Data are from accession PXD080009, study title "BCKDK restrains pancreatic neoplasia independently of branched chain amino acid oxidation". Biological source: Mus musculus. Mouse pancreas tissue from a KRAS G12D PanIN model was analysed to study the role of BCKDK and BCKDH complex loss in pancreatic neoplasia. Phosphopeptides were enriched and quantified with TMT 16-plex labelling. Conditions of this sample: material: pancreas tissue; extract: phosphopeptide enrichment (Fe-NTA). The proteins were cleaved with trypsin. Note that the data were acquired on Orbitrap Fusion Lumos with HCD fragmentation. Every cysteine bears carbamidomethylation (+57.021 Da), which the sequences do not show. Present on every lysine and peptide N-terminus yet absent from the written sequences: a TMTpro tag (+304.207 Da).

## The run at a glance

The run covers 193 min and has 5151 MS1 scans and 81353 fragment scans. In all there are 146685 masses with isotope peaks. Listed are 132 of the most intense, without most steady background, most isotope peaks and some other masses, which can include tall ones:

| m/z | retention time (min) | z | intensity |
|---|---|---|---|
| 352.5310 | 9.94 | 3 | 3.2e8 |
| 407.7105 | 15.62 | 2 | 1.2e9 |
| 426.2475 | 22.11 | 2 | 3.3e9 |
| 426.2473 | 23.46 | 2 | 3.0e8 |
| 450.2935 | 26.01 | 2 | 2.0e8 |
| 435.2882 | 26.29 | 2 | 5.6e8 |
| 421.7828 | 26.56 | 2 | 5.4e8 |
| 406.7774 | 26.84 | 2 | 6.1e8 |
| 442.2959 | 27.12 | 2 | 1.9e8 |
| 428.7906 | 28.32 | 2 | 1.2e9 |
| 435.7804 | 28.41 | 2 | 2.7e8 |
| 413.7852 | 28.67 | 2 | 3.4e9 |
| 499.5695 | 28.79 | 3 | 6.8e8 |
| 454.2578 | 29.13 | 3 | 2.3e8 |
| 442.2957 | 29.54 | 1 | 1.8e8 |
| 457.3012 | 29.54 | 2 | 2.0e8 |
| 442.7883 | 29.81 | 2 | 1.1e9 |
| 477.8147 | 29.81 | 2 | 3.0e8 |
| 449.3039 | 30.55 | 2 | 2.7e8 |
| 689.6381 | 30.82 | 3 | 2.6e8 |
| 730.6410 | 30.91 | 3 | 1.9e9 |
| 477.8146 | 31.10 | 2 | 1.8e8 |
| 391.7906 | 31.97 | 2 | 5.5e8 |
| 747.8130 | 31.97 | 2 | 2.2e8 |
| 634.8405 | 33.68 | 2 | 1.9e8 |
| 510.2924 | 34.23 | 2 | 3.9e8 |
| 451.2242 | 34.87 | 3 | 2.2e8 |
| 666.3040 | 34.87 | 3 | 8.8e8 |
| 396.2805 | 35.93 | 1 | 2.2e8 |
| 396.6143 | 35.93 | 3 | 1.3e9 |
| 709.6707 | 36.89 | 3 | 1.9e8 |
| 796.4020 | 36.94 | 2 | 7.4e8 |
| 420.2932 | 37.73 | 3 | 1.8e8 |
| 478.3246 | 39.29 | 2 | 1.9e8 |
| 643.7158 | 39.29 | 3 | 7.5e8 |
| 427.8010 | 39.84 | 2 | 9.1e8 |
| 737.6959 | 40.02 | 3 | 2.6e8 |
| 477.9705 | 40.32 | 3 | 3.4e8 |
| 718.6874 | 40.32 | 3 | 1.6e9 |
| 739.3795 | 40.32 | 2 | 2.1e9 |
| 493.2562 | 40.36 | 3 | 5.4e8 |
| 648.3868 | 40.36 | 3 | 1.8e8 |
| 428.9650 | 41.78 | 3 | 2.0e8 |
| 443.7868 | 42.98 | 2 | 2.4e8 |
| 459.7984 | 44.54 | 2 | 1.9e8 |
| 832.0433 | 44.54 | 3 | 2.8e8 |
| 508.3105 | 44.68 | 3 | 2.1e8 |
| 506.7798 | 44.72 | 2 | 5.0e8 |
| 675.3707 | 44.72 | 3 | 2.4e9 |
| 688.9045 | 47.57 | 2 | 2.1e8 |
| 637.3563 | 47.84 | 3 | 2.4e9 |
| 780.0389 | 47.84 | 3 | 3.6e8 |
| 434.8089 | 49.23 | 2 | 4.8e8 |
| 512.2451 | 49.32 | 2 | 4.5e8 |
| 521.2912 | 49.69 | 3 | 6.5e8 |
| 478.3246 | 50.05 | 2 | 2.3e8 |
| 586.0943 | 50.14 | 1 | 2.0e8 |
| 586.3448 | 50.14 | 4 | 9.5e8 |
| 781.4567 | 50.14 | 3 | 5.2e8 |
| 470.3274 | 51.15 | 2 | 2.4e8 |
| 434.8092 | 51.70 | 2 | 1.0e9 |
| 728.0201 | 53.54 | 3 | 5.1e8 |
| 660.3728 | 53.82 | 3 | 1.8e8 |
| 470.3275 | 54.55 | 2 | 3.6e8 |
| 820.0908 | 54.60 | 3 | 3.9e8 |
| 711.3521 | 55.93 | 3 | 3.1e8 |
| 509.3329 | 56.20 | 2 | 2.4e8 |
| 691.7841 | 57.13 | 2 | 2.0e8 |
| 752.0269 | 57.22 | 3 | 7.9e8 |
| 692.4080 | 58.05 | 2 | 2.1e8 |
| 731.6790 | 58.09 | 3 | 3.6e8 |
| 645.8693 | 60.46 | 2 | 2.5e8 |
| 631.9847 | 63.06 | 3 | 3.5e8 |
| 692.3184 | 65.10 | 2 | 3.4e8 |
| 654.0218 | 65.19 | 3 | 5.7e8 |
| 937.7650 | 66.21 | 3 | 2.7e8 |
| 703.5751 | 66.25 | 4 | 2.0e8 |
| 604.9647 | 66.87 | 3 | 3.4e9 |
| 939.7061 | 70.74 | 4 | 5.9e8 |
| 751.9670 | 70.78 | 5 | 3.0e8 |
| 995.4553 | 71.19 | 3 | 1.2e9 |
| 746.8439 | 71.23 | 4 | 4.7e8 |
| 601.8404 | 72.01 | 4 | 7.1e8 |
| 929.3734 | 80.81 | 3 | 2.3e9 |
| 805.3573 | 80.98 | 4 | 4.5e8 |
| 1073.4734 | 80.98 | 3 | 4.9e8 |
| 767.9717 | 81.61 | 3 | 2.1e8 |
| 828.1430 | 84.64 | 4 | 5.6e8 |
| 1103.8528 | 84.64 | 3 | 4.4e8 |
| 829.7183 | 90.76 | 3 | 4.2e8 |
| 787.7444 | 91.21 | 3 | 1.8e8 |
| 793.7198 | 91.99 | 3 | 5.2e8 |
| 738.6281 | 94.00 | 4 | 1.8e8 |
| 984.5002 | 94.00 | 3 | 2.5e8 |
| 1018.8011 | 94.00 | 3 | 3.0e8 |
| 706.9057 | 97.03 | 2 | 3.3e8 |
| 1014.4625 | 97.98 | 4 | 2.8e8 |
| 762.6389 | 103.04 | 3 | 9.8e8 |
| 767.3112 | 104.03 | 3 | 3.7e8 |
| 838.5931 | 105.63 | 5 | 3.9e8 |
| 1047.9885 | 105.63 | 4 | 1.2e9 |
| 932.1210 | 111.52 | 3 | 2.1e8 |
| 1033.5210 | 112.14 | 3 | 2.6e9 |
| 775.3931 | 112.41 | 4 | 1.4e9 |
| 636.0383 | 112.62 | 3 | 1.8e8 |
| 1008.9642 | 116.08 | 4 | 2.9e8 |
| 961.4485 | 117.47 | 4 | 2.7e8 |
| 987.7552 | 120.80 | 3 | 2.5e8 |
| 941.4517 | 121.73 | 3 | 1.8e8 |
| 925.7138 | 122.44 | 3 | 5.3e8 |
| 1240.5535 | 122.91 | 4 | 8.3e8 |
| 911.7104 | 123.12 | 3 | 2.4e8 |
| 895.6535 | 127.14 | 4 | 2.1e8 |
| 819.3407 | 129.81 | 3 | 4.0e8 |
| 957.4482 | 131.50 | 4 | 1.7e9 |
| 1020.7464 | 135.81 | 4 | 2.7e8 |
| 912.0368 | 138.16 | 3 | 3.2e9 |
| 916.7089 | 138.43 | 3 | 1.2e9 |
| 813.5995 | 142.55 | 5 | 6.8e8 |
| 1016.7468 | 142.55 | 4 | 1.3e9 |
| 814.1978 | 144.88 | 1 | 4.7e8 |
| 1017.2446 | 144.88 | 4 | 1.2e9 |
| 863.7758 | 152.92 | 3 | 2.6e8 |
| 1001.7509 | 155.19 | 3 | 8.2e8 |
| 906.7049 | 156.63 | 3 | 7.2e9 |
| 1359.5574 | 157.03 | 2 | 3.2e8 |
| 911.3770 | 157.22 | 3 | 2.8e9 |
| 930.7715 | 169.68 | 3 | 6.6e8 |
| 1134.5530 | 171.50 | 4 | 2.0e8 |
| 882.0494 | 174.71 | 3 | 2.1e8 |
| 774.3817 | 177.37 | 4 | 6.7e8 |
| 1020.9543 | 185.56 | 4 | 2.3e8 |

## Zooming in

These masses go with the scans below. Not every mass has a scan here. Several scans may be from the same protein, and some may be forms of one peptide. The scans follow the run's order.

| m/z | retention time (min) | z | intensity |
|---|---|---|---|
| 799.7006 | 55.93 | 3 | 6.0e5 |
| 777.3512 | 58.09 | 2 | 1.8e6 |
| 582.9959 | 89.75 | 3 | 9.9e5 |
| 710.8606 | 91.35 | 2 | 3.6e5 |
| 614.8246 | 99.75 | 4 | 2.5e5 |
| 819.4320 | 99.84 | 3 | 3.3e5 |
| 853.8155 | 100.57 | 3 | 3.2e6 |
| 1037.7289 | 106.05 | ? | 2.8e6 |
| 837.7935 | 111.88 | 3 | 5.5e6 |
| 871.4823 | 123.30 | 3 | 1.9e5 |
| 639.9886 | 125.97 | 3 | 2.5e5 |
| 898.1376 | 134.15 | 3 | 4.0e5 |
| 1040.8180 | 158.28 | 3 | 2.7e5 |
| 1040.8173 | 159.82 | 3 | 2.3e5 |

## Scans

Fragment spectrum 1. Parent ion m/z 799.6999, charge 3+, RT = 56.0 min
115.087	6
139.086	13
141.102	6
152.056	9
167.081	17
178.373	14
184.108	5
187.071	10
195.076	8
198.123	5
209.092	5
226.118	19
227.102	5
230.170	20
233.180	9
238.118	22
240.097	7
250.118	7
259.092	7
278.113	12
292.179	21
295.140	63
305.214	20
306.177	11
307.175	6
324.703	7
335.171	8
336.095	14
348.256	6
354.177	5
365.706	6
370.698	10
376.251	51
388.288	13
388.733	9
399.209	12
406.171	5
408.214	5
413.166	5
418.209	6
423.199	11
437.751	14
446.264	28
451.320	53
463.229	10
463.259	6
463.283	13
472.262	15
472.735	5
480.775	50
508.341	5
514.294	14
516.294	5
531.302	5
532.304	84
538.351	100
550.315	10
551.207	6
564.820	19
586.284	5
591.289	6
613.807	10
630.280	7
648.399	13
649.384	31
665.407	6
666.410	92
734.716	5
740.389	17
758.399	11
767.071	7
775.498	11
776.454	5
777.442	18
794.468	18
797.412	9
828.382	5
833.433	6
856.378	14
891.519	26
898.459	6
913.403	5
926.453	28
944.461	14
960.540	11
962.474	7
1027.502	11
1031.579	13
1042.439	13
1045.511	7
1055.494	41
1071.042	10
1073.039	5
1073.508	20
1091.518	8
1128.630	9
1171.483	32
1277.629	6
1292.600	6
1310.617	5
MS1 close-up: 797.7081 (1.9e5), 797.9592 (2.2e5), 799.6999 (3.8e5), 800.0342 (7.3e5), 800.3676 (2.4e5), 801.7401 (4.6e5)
Explained peaks:
451.320 y(1)
538.351 y(2)
666.410 y(3)
794.468 y(4)
891.519 y(5)
446.264 y(5)++
613.807 y(8)++
376.251 b(1)
463.283 b(2)
630.280 b(3)
856.378 b(5)
913.403 b(6)
1042.439 b(7)
1171.483 b(8)
648.399 y(3)-H2O
649.384 y(3)-NH3
324.703 y(3)-H2O++
776.454 y(4)-H2O
777.442 y(4)-NH3
388.733 y(4)-H2O++
437.751 y(5)-NH3++
960.540 y(6)-H3PO4
480.775 y(6)-H3PO4++
1031.579 y(7)-H3PO4
516.294 y(7)-H3PO4++
1128.630 y(8)-H3PO4
564.820 y(8)-H3PO4++
532.304 b(3)-H3PO4
758.399 b(5)-H3PO4
944.461 b(7)-H3PO4
1073.508 b(8)-H3PO4
348.256 a(1)
828.382 a(5)
187.071 int EG
198.123 int PQ-CO
209.092 int PE-H2O
226.118 int PQ
227.102 int PE
259.092 int EE
336.095 int PAS(+79.97)
354.177 int PQQ
413.166 int PEGE
305.214 whole tag
Suggested sequence: ASS(+79.97)PEGEEPAS(+79.97)PQQSK, 0.99
From: Partitioning defective 3 homolog B (Pard3b, Q9CSB4)

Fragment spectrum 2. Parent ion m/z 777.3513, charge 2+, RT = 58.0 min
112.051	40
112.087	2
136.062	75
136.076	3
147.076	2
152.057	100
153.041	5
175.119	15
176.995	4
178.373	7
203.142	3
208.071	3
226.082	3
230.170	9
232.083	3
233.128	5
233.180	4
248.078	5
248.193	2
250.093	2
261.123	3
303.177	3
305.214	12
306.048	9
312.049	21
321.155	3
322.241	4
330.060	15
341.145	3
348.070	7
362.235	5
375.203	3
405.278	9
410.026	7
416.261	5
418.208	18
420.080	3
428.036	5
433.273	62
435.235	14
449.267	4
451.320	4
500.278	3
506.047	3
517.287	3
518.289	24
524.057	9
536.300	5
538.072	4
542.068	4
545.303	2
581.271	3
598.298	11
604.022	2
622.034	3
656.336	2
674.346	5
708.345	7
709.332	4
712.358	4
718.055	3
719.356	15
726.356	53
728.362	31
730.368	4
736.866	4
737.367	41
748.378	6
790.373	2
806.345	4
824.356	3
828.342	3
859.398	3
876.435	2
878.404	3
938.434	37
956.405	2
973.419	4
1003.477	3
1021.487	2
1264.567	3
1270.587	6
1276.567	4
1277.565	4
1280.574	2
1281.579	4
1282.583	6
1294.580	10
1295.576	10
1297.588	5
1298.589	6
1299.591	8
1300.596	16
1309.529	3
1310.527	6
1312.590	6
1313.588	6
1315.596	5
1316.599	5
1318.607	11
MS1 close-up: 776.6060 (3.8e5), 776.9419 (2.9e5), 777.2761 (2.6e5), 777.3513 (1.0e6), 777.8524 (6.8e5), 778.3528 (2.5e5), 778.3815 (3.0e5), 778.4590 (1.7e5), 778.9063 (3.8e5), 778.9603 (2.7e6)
Explained peaks:
175.119 y(1)
435.235 y(3)
598.298 y(4)
726.356 y(5)
938.434 y(7)
362.235 b(1)
449.267 b(2)
828.342 b(5)
956.405 b(6)
321.155 y(2)-NH3
418.208 y(3)-NH3
581.271 y(4)-NH3
709.332 y(5)-NH3
824.356 y(6)-NH3
518.289 b(3)-H3PO4
730.368 b(5)-H3PO4
1021.487 b(7)-H3PO4
728.362 parent-H3PO4++
341.145 int PDQ
112.087 imm(R-NH3)
136.076 imm(Y)
305.214 whole tag
Suggested sequence: GSS(+79.97)PDQYPYR, 0.99
From: Partitioning defective 3 homolog B (Pard3b, Q9CSB4)

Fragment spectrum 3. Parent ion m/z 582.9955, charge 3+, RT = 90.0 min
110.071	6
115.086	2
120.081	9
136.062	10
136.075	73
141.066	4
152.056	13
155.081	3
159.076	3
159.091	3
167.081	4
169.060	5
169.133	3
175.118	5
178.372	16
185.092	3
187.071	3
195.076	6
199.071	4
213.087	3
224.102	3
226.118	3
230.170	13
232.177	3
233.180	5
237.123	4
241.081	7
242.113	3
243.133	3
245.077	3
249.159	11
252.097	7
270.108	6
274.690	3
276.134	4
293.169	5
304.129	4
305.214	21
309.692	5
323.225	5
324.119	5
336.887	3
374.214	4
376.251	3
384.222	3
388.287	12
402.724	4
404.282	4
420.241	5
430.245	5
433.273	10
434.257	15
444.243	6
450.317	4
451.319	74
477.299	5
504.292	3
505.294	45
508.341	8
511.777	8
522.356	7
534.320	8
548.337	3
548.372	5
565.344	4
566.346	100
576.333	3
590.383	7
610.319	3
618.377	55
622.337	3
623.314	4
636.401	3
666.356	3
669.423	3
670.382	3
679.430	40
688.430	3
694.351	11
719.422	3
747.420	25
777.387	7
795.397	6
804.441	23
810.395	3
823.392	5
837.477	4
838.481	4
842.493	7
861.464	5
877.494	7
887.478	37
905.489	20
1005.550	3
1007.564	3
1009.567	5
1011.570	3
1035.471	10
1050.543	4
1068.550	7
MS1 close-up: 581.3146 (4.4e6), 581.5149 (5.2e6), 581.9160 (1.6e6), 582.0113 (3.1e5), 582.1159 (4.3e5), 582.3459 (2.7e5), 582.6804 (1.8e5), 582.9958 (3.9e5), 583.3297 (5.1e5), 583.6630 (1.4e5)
Explained peaks:
451.319 y(1)
566.346 y(2)
679.430 y(3)
842.493 y(4)
434.257 b(1)
505.294 b(2)
618.377 b(3)
747.420 b(4)
804.441 b(5)
905.489 b(6)
1068.550 b(7)
548.337 y(2)-H2O
887.478 b(6)-H2O
1050.543 b(7)-H2O
477.299 a(2)
590.383 a(3)
719.422 a(4)
877.494 a(6)
141.066 int GT-H2O
159.076 int GT
169.060 int EG-H2O
187.071 int EG
243.133 int IE
136.075 imm(Y)
305.214 whole tag
Suggested sequence: EAIEGTYIDK, 0.99
From: Small ribosomal subunit protein uS17 (Rps11, P62281)
Probable co-eluting peptide: GCTATLGNFAK [z=3] - y(2) 522.356, b(3) 623.314, y(3) 669.423, b(4) 694.351, b(5) 795.397

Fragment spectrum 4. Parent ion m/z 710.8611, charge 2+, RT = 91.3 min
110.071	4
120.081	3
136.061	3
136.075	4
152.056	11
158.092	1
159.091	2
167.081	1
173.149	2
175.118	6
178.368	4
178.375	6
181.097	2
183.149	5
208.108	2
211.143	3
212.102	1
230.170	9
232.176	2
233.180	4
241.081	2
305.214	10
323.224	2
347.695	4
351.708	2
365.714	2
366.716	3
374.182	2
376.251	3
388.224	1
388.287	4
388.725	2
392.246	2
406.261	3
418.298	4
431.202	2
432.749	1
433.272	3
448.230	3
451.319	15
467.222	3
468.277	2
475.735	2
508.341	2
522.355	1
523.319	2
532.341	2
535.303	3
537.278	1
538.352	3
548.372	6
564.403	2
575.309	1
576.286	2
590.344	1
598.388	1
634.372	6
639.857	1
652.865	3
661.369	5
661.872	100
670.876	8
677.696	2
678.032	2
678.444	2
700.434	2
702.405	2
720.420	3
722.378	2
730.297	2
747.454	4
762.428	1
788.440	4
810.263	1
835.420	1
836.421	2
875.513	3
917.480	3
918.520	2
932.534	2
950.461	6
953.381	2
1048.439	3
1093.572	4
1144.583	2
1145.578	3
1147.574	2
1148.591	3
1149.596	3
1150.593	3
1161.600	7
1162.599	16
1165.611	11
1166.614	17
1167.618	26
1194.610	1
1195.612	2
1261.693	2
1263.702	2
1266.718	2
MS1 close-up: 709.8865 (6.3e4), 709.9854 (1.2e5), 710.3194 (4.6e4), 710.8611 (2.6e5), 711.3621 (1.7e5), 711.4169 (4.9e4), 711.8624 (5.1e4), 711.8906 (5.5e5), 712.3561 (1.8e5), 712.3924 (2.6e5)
Explained peaks:
175.118 y(1)
406.261 b(1)
535.303 b(2)
634.372 b(3)
747.454 b(4)
875.513 b(5)
932.534 b(6)
158.092 y(1)-NH3
448.230 y(4)-H3PO4
576.286 y(5)-H3PO4
788.440 y(7)-H3PO4
917.480 y(8)-H3PO4
661.872 parent-H3PO4++
120.081 imm(F)
305.214 whole tag
Suggested sequence: TEVLQGFS(+79.97)R, 0.99
From: Rap1 GTPase-activating protein 1 (Rap1gap, A2ALS5)

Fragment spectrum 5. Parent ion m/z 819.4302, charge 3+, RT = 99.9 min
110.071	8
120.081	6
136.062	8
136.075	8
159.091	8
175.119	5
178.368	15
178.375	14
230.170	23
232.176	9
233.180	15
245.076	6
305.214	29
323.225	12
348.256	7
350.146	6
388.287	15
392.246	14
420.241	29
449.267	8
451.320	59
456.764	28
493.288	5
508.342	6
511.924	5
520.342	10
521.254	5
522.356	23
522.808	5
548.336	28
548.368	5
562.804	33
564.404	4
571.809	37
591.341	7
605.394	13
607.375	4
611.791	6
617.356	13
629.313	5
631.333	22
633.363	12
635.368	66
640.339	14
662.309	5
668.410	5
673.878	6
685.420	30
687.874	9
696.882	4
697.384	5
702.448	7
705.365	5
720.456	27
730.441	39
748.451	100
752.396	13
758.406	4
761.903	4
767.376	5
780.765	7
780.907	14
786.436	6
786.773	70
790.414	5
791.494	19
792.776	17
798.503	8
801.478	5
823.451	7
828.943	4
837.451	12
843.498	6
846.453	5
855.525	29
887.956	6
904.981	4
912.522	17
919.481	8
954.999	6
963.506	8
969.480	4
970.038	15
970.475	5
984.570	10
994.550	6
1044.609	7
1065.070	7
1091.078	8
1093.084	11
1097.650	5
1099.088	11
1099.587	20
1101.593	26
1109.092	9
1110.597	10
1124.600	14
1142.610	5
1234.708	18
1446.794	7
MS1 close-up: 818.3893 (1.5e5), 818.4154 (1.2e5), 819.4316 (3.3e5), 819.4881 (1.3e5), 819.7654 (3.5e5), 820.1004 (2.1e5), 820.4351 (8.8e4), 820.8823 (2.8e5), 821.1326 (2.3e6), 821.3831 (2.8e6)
Explained peaks:
451.320 y(1)
522.356 y(2)
685.420 y(3)
798.503 y(4)
855.525 y(5)
984.570 y(6)
1097.650 y(7)
1234.708 y(8)
1446.794 y(10)
420.241 b(1)
633.363 b(3)
843.498 b(5)
611.791 b(8)++
758.406 y(11)-H3PO4++
970.038 y(15)-H3PO4++
912.522 b(6)-H3PO4
456.764 b(6)-H3PO4++
1124.600 b(8)-H3PO4
562.804 b(8)-H3PO4++
631.333 b(9)-H3PO4++
687.874 b(10)-H3PO4++
752.396 b(11)-H3PO4++
780.907 b(12)-H3PO4++
837.451 b(13)-H3PO4++
392.246 a(1)
449.267 a(2)
786.773 parent-H3PO4+++
350.146 int PDH
110.071 imm(H)
136.075 imm(Y)
305.214 whole tag
Suggested sequence: DGRPLS(+79.97)PDHLEGLYAK, 0.99
From: Partitioning defective 3 homolog B (Pard3b, Q9CSB4)

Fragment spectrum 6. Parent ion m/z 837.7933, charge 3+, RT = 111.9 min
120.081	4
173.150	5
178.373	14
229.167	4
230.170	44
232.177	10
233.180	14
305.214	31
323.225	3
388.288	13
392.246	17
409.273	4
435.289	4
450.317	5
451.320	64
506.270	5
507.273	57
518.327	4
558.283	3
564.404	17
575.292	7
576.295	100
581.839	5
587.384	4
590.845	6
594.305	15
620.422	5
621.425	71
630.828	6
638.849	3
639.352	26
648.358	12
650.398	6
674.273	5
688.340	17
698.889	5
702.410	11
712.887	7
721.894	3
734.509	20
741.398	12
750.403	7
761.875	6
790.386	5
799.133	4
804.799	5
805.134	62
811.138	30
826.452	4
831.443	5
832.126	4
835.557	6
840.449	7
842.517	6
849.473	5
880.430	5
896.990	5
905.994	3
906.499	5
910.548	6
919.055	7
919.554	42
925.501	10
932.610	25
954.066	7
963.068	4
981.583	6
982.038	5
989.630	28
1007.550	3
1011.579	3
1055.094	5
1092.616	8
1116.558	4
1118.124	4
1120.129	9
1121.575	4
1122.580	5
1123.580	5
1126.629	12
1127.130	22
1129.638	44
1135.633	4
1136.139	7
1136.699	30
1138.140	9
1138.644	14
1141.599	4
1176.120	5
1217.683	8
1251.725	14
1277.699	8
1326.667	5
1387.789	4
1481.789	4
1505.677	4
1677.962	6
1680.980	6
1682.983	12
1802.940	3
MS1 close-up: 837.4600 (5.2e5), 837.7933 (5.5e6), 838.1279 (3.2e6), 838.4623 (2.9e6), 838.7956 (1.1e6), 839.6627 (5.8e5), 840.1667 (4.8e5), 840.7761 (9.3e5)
Explained peaks:
451.320 y(1)
564.404 y(2)
621.425 y(3)
734.509 y(4)
835.557 y(5)
932.610 y(6)
989.630 y(7)
1136.699 y(8)
1251.725 y(9)
842.517 y(10)++
919.554 y(12)++
392.246 b(1)
507.273 b(2)
674.273 b(3)
630.828 b(6)++
688.340 b(7)++
761.875 b(8)++
790.386 b(9)++
409.273 y(5)-H2O++
910.548 y(12)-H2O++
954.066 y(13)-H3PO4++
1011.579 y(14)-H3PO4++
576.295 b(3)-H3PO4
581.839 b(6)-H3PO4++
1277.699 b(7)-H3PO4
639.352 b(7)-H3PO4++
712.887 b(8)-H3PO4++
1481.789 b(9)-H3PO4
741.398 b(9)-H3PO4++
840.449 b(11)-H3PO4++
880.430 b(11)-H2O++
896.990 b(12)-H3PO4++
925.501 b(13)-H3PO4++
982.038 b(14)-H3PO4++
805.134 parent-H3PO4+++
832.126 parent-NH3+++
587.384 int PGK
702.410 int PGKD
849.473 int PGKDF
906.499 int PGKDFG
120.081 imm(F)
305.214 whole tag
Suggested sequence: SDS(+79.97)PGKDFGPTLGLK, 0.99
From: Partitioning defective 3 homolog B (Pard3b, Q9CSB4)

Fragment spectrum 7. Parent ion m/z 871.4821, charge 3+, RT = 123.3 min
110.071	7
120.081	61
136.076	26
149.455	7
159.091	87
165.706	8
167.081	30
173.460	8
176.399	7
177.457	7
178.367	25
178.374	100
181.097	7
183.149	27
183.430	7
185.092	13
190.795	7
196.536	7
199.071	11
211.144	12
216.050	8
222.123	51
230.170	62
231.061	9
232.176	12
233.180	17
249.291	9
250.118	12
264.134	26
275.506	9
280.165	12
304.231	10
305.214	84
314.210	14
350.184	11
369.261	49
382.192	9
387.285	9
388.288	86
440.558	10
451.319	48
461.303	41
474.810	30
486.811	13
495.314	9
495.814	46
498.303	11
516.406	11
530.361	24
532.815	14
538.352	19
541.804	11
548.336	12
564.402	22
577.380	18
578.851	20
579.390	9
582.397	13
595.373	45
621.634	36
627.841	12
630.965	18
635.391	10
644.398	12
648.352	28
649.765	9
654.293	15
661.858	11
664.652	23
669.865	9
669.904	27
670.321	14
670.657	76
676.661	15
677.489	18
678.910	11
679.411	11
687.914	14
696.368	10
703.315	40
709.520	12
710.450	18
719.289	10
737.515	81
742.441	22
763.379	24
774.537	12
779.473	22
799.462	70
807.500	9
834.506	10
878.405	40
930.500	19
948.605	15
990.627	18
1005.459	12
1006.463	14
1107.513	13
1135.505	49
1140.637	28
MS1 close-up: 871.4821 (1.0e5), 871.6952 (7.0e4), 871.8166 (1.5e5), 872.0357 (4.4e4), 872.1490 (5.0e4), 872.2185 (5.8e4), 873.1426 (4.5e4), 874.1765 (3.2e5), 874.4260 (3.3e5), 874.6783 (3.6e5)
Explained peaks:
451.319 y(1)
538.352 y(2)
595.373 y(3)
742.441 y(4)
799.462 y(5)
930.500 y(6)
1140.637 y(8)
737.515 b(1)
369.261 b(1)++
461.303 b(3)++
990.627 b(4)-H3PO4
495.814 b(4)-H3PO4++
627.841 b(6)-H2O++
644.398 b(7)-H3PO4++
687.914 b(8)-H3PO4++
709.520 a(1)
120.081 imm(F)
305.214 whole tag
Suggested sequence: KPSS(+79.97)PSLSPLMGFGSK, 0.95
From: Partitioning defective 3 homolog B (Pard3b, Q9CSB4)

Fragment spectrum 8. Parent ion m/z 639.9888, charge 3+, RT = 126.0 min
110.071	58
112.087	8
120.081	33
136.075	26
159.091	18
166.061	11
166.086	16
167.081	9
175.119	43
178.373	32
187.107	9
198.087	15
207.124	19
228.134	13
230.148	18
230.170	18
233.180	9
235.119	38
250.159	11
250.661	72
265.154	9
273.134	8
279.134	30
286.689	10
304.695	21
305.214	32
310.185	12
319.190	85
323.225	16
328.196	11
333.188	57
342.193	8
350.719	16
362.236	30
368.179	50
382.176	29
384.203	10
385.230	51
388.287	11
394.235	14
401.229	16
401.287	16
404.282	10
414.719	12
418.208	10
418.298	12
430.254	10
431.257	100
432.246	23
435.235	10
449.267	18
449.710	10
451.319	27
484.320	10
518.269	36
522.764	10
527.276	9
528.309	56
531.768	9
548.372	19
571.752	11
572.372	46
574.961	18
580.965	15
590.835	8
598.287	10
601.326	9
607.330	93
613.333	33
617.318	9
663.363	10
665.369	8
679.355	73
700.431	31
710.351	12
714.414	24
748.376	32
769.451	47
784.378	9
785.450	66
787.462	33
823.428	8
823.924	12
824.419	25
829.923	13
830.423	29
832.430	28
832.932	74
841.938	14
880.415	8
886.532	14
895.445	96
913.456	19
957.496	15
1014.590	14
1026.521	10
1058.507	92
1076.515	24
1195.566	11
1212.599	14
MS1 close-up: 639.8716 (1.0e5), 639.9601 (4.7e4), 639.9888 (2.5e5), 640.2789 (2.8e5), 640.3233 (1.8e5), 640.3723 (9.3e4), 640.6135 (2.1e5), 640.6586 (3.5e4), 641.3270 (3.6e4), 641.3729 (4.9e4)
Explained peaks:
175.119 y(1)
401.287 y(3)
714.414 y(6)
785.450 y(7)
957.496 y(9)
304.695 b(2)++
1026.521 y(10)-H3PO4
1212.599 y(11)-H3PO4
432.246 b(4)-H3PO4++
518.269 b(6)-H3PO4++
710.351 b(10)-H3PO4++
823.428 b(12)-H3PO4++
607.330 parent-H3PO4+++
112.087 imm(R-NH3)
120.081 imm(F)
159.091 imm(W)
305.214 whole tag
823.924 b(12)-H3PO4++ iso1
Suggested sequence: FRWS(+79.97)GDAPSELLR, 0.99
From: DnaJ homolog subfamily C member 12 (Dnajc12, Q9R022)

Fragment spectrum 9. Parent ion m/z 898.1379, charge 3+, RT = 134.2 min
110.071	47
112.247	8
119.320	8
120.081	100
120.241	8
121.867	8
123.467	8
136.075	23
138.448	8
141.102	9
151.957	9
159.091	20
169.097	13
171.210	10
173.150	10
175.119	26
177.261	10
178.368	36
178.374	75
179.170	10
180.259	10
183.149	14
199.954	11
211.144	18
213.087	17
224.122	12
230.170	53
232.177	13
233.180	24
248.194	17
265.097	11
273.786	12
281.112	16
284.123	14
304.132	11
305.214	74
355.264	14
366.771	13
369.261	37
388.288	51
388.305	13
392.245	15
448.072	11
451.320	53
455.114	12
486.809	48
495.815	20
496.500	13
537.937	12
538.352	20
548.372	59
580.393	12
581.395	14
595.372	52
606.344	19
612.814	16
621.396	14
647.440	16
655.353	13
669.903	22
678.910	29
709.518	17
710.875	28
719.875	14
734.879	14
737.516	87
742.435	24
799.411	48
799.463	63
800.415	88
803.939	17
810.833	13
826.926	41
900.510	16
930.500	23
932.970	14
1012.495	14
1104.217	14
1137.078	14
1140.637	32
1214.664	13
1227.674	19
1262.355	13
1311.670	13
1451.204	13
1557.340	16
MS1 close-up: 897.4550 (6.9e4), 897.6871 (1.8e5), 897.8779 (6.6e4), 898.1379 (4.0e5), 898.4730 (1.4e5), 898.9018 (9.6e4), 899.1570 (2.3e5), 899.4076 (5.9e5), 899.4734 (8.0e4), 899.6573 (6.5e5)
Explained peaks:
451.320 y(1)
538.352 y(2)
595.372 y(3)
742.435 y(4)
799.463 y(5)
930.500 y(6)
1140.637 y(8)
1227.674 y(9)
737.516 b(1)
369.261 b(1)++
495.815 b(4)-H3PO4++
709.518 a(1)
120.081 imm(F)
305.214 whole tag
Suggested sequence: KPSS(+79.97)PS(+79.97)LSPLMGFGSK, 0.45; KPSS(+79.97)PSLS(+79.97)PLMGFGSK, 0.40; anything else, 0.15
From: Partitioning defective 3 homolog B (Pard3b, Q9CSB4)

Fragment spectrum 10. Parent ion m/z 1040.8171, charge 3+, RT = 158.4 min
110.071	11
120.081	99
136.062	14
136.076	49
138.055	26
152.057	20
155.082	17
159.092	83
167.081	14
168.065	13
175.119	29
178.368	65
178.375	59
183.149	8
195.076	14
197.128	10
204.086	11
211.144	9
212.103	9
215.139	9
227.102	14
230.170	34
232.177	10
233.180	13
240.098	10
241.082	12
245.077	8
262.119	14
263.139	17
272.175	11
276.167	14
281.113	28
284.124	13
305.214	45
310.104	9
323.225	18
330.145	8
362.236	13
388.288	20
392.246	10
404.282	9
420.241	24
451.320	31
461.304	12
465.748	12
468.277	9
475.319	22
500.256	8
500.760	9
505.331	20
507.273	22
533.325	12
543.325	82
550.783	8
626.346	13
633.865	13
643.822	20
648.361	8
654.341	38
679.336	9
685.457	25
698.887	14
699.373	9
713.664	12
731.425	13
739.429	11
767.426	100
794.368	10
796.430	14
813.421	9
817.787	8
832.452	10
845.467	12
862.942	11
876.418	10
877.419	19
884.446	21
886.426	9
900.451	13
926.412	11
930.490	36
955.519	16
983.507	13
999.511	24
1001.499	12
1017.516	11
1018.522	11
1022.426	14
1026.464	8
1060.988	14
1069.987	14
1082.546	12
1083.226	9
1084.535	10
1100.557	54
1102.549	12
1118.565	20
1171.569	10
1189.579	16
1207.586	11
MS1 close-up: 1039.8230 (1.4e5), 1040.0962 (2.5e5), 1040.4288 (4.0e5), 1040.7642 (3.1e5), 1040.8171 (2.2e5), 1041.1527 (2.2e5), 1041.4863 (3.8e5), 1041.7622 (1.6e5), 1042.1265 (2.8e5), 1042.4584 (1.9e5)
Explained peaks:
175.119 y(1)
276.167 y(2)
543.325 y(5)
420.241 b(1)
507.273 b(2)
654.341 b(3)
767.426 b(4)
930.490 b(5)
1017.516 b(6)
1118.565 b(7)
699.373 y(7)-H3PO4
813.421 y(9)-H3PO4
900.451 y(10)-H3PO4
1001.499 y(11)-H3PO4
1102.549 y(12)-H3PO4
1189.579 y(13)-H3PO4
999.511 b(6)-H2O
1100.557 b(7)-H2O
392.246 a(1)
626.346 a(3)
739.429 a(4)
155.082 int PG
197.128 int LT-H2O
215.139 int LT
120.081 imm(F)
136.076 imm(Y)
159.092 imm(W)
305.214 whole tag
1018.522 b(6) iso1
Suggested sequence: DSFLYSTWLDDSVSTTSGGSS(+79.97)PGLTR, 0.80; DSFLYSTWLDDSVSTTSGGS(+79.97)SPGLTR, 0.20
From: Rap1 GTPase-activating protein 1 (Rap1gap, A2ALS5)

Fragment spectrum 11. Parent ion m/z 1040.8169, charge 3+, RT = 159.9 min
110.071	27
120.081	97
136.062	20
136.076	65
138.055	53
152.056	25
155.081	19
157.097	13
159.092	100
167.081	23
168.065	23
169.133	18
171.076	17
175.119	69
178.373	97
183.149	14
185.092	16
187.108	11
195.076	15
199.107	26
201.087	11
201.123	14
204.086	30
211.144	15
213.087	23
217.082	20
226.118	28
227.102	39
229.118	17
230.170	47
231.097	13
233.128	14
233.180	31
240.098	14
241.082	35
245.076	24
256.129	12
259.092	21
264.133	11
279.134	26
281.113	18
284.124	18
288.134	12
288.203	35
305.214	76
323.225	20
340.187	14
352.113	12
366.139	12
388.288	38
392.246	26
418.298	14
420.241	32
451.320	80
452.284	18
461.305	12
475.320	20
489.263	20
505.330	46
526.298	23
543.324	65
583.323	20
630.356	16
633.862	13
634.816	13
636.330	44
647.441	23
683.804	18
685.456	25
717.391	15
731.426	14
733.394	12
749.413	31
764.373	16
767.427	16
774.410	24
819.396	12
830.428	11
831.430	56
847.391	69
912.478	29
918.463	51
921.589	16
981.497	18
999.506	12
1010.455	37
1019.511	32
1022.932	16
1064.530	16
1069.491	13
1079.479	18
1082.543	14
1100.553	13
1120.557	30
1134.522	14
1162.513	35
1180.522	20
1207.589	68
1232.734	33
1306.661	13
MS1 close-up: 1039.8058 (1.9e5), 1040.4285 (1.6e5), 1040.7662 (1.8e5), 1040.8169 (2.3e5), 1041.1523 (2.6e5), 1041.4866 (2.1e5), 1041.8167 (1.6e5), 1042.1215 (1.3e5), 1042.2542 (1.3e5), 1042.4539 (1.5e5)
Explained peaks:
175.119 y(1)
543.324 y(5)
630.356 y(6)
717.391 y(7)
774.410 y(8)
831.430 y(9)
918.463 y(10)
1019.511 y(11)
1120.557 y(12)
1207.589 y(13)
1306.661 y(14)
420.241 b(1)
847.391 b(4)
1010.455 b(5)
526.298 y(5)-NH3
489.263 b(2)-H3PO4
636.330 b(3)-H3PO4
749.413 b(4)-H3PO4
912.478 b(5)-H3PO4
999.506 b(6)-H3PO4
1079.479 b(6)-H2O
1100.553 b(7)-H3PO4
1180.522 b(7)-H2O
392.246 a(1)
819.396 a(4)
120.081 imm(F)
136.076 imm(Y)
159.092 imm(W)
305.214 whole tag
Suggested sequence: DS(+79.97)FLYSTWLDDSVSTTSGGSSPGLTR, 0.99
From: Rap1 GTPase-activating protein 1 (Rap1gap, A2ALS5)

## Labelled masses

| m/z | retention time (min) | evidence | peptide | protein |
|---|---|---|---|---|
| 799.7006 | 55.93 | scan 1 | ASS(+79.97)PEGEEPAS(+79.97)PQQSK | Pard3b |
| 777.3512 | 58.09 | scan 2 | GSS(+79.97)PDQYPYR | Pard3b |
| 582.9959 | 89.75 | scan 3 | EAIEGTYIDK | Rps11 |
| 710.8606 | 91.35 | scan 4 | TEVLQGFS(+79.97)R | Rap1gap |
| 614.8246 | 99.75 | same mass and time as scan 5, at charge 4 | DGRPLS(+79.97)PDHLEGLYAK | Pard3b |
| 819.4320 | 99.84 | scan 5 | DGRPLS(+79.97)PDHLEGLYAK | Pard3b |
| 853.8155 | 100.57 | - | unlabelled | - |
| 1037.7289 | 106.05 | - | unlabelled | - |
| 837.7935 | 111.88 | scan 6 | SDS(+79.97)PGKDFGPTLGLK | Pard3b |
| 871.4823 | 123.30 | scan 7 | KPSS(+79.97)PSLSPLMGFGSK | Pard3b |
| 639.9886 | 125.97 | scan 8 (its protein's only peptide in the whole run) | FRWS(+79.97)GDAPSELLR | Dnajc12 (rests on one peptide) |
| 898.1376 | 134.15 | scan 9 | KPSS(+79.97)PS(+79.97)LSPLMGFGSK (site uncertain) | Pard3b |
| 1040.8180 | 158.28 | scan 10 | DSFLYSTWLDDSVSTTSGGSS(+79.97)PGLTR (site uncertain) | Rap1gap |
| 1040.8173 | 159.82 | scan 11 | DS(+79.97)FLYSTWLDDSVSTTSGGSSPGLTR | Rap1gap |

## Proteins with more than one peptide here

- Scans 1, 2, 5, 6, 7 and 9: 5 peptides of Partitioning defective 3 homolog B (Pard3b, Q9CSB4). These scans cover residues 336-351, 361-376, 728-742, 985-1000 and 1180-1189 of its 1203 residues.
- Scans 4, 10 and 11: 2 peptides of Rap1 GTPase-activating protein 1 (Rap1gap, A2ALS5). These scans cover residues 559-567 and 605-630 of its 663 residues.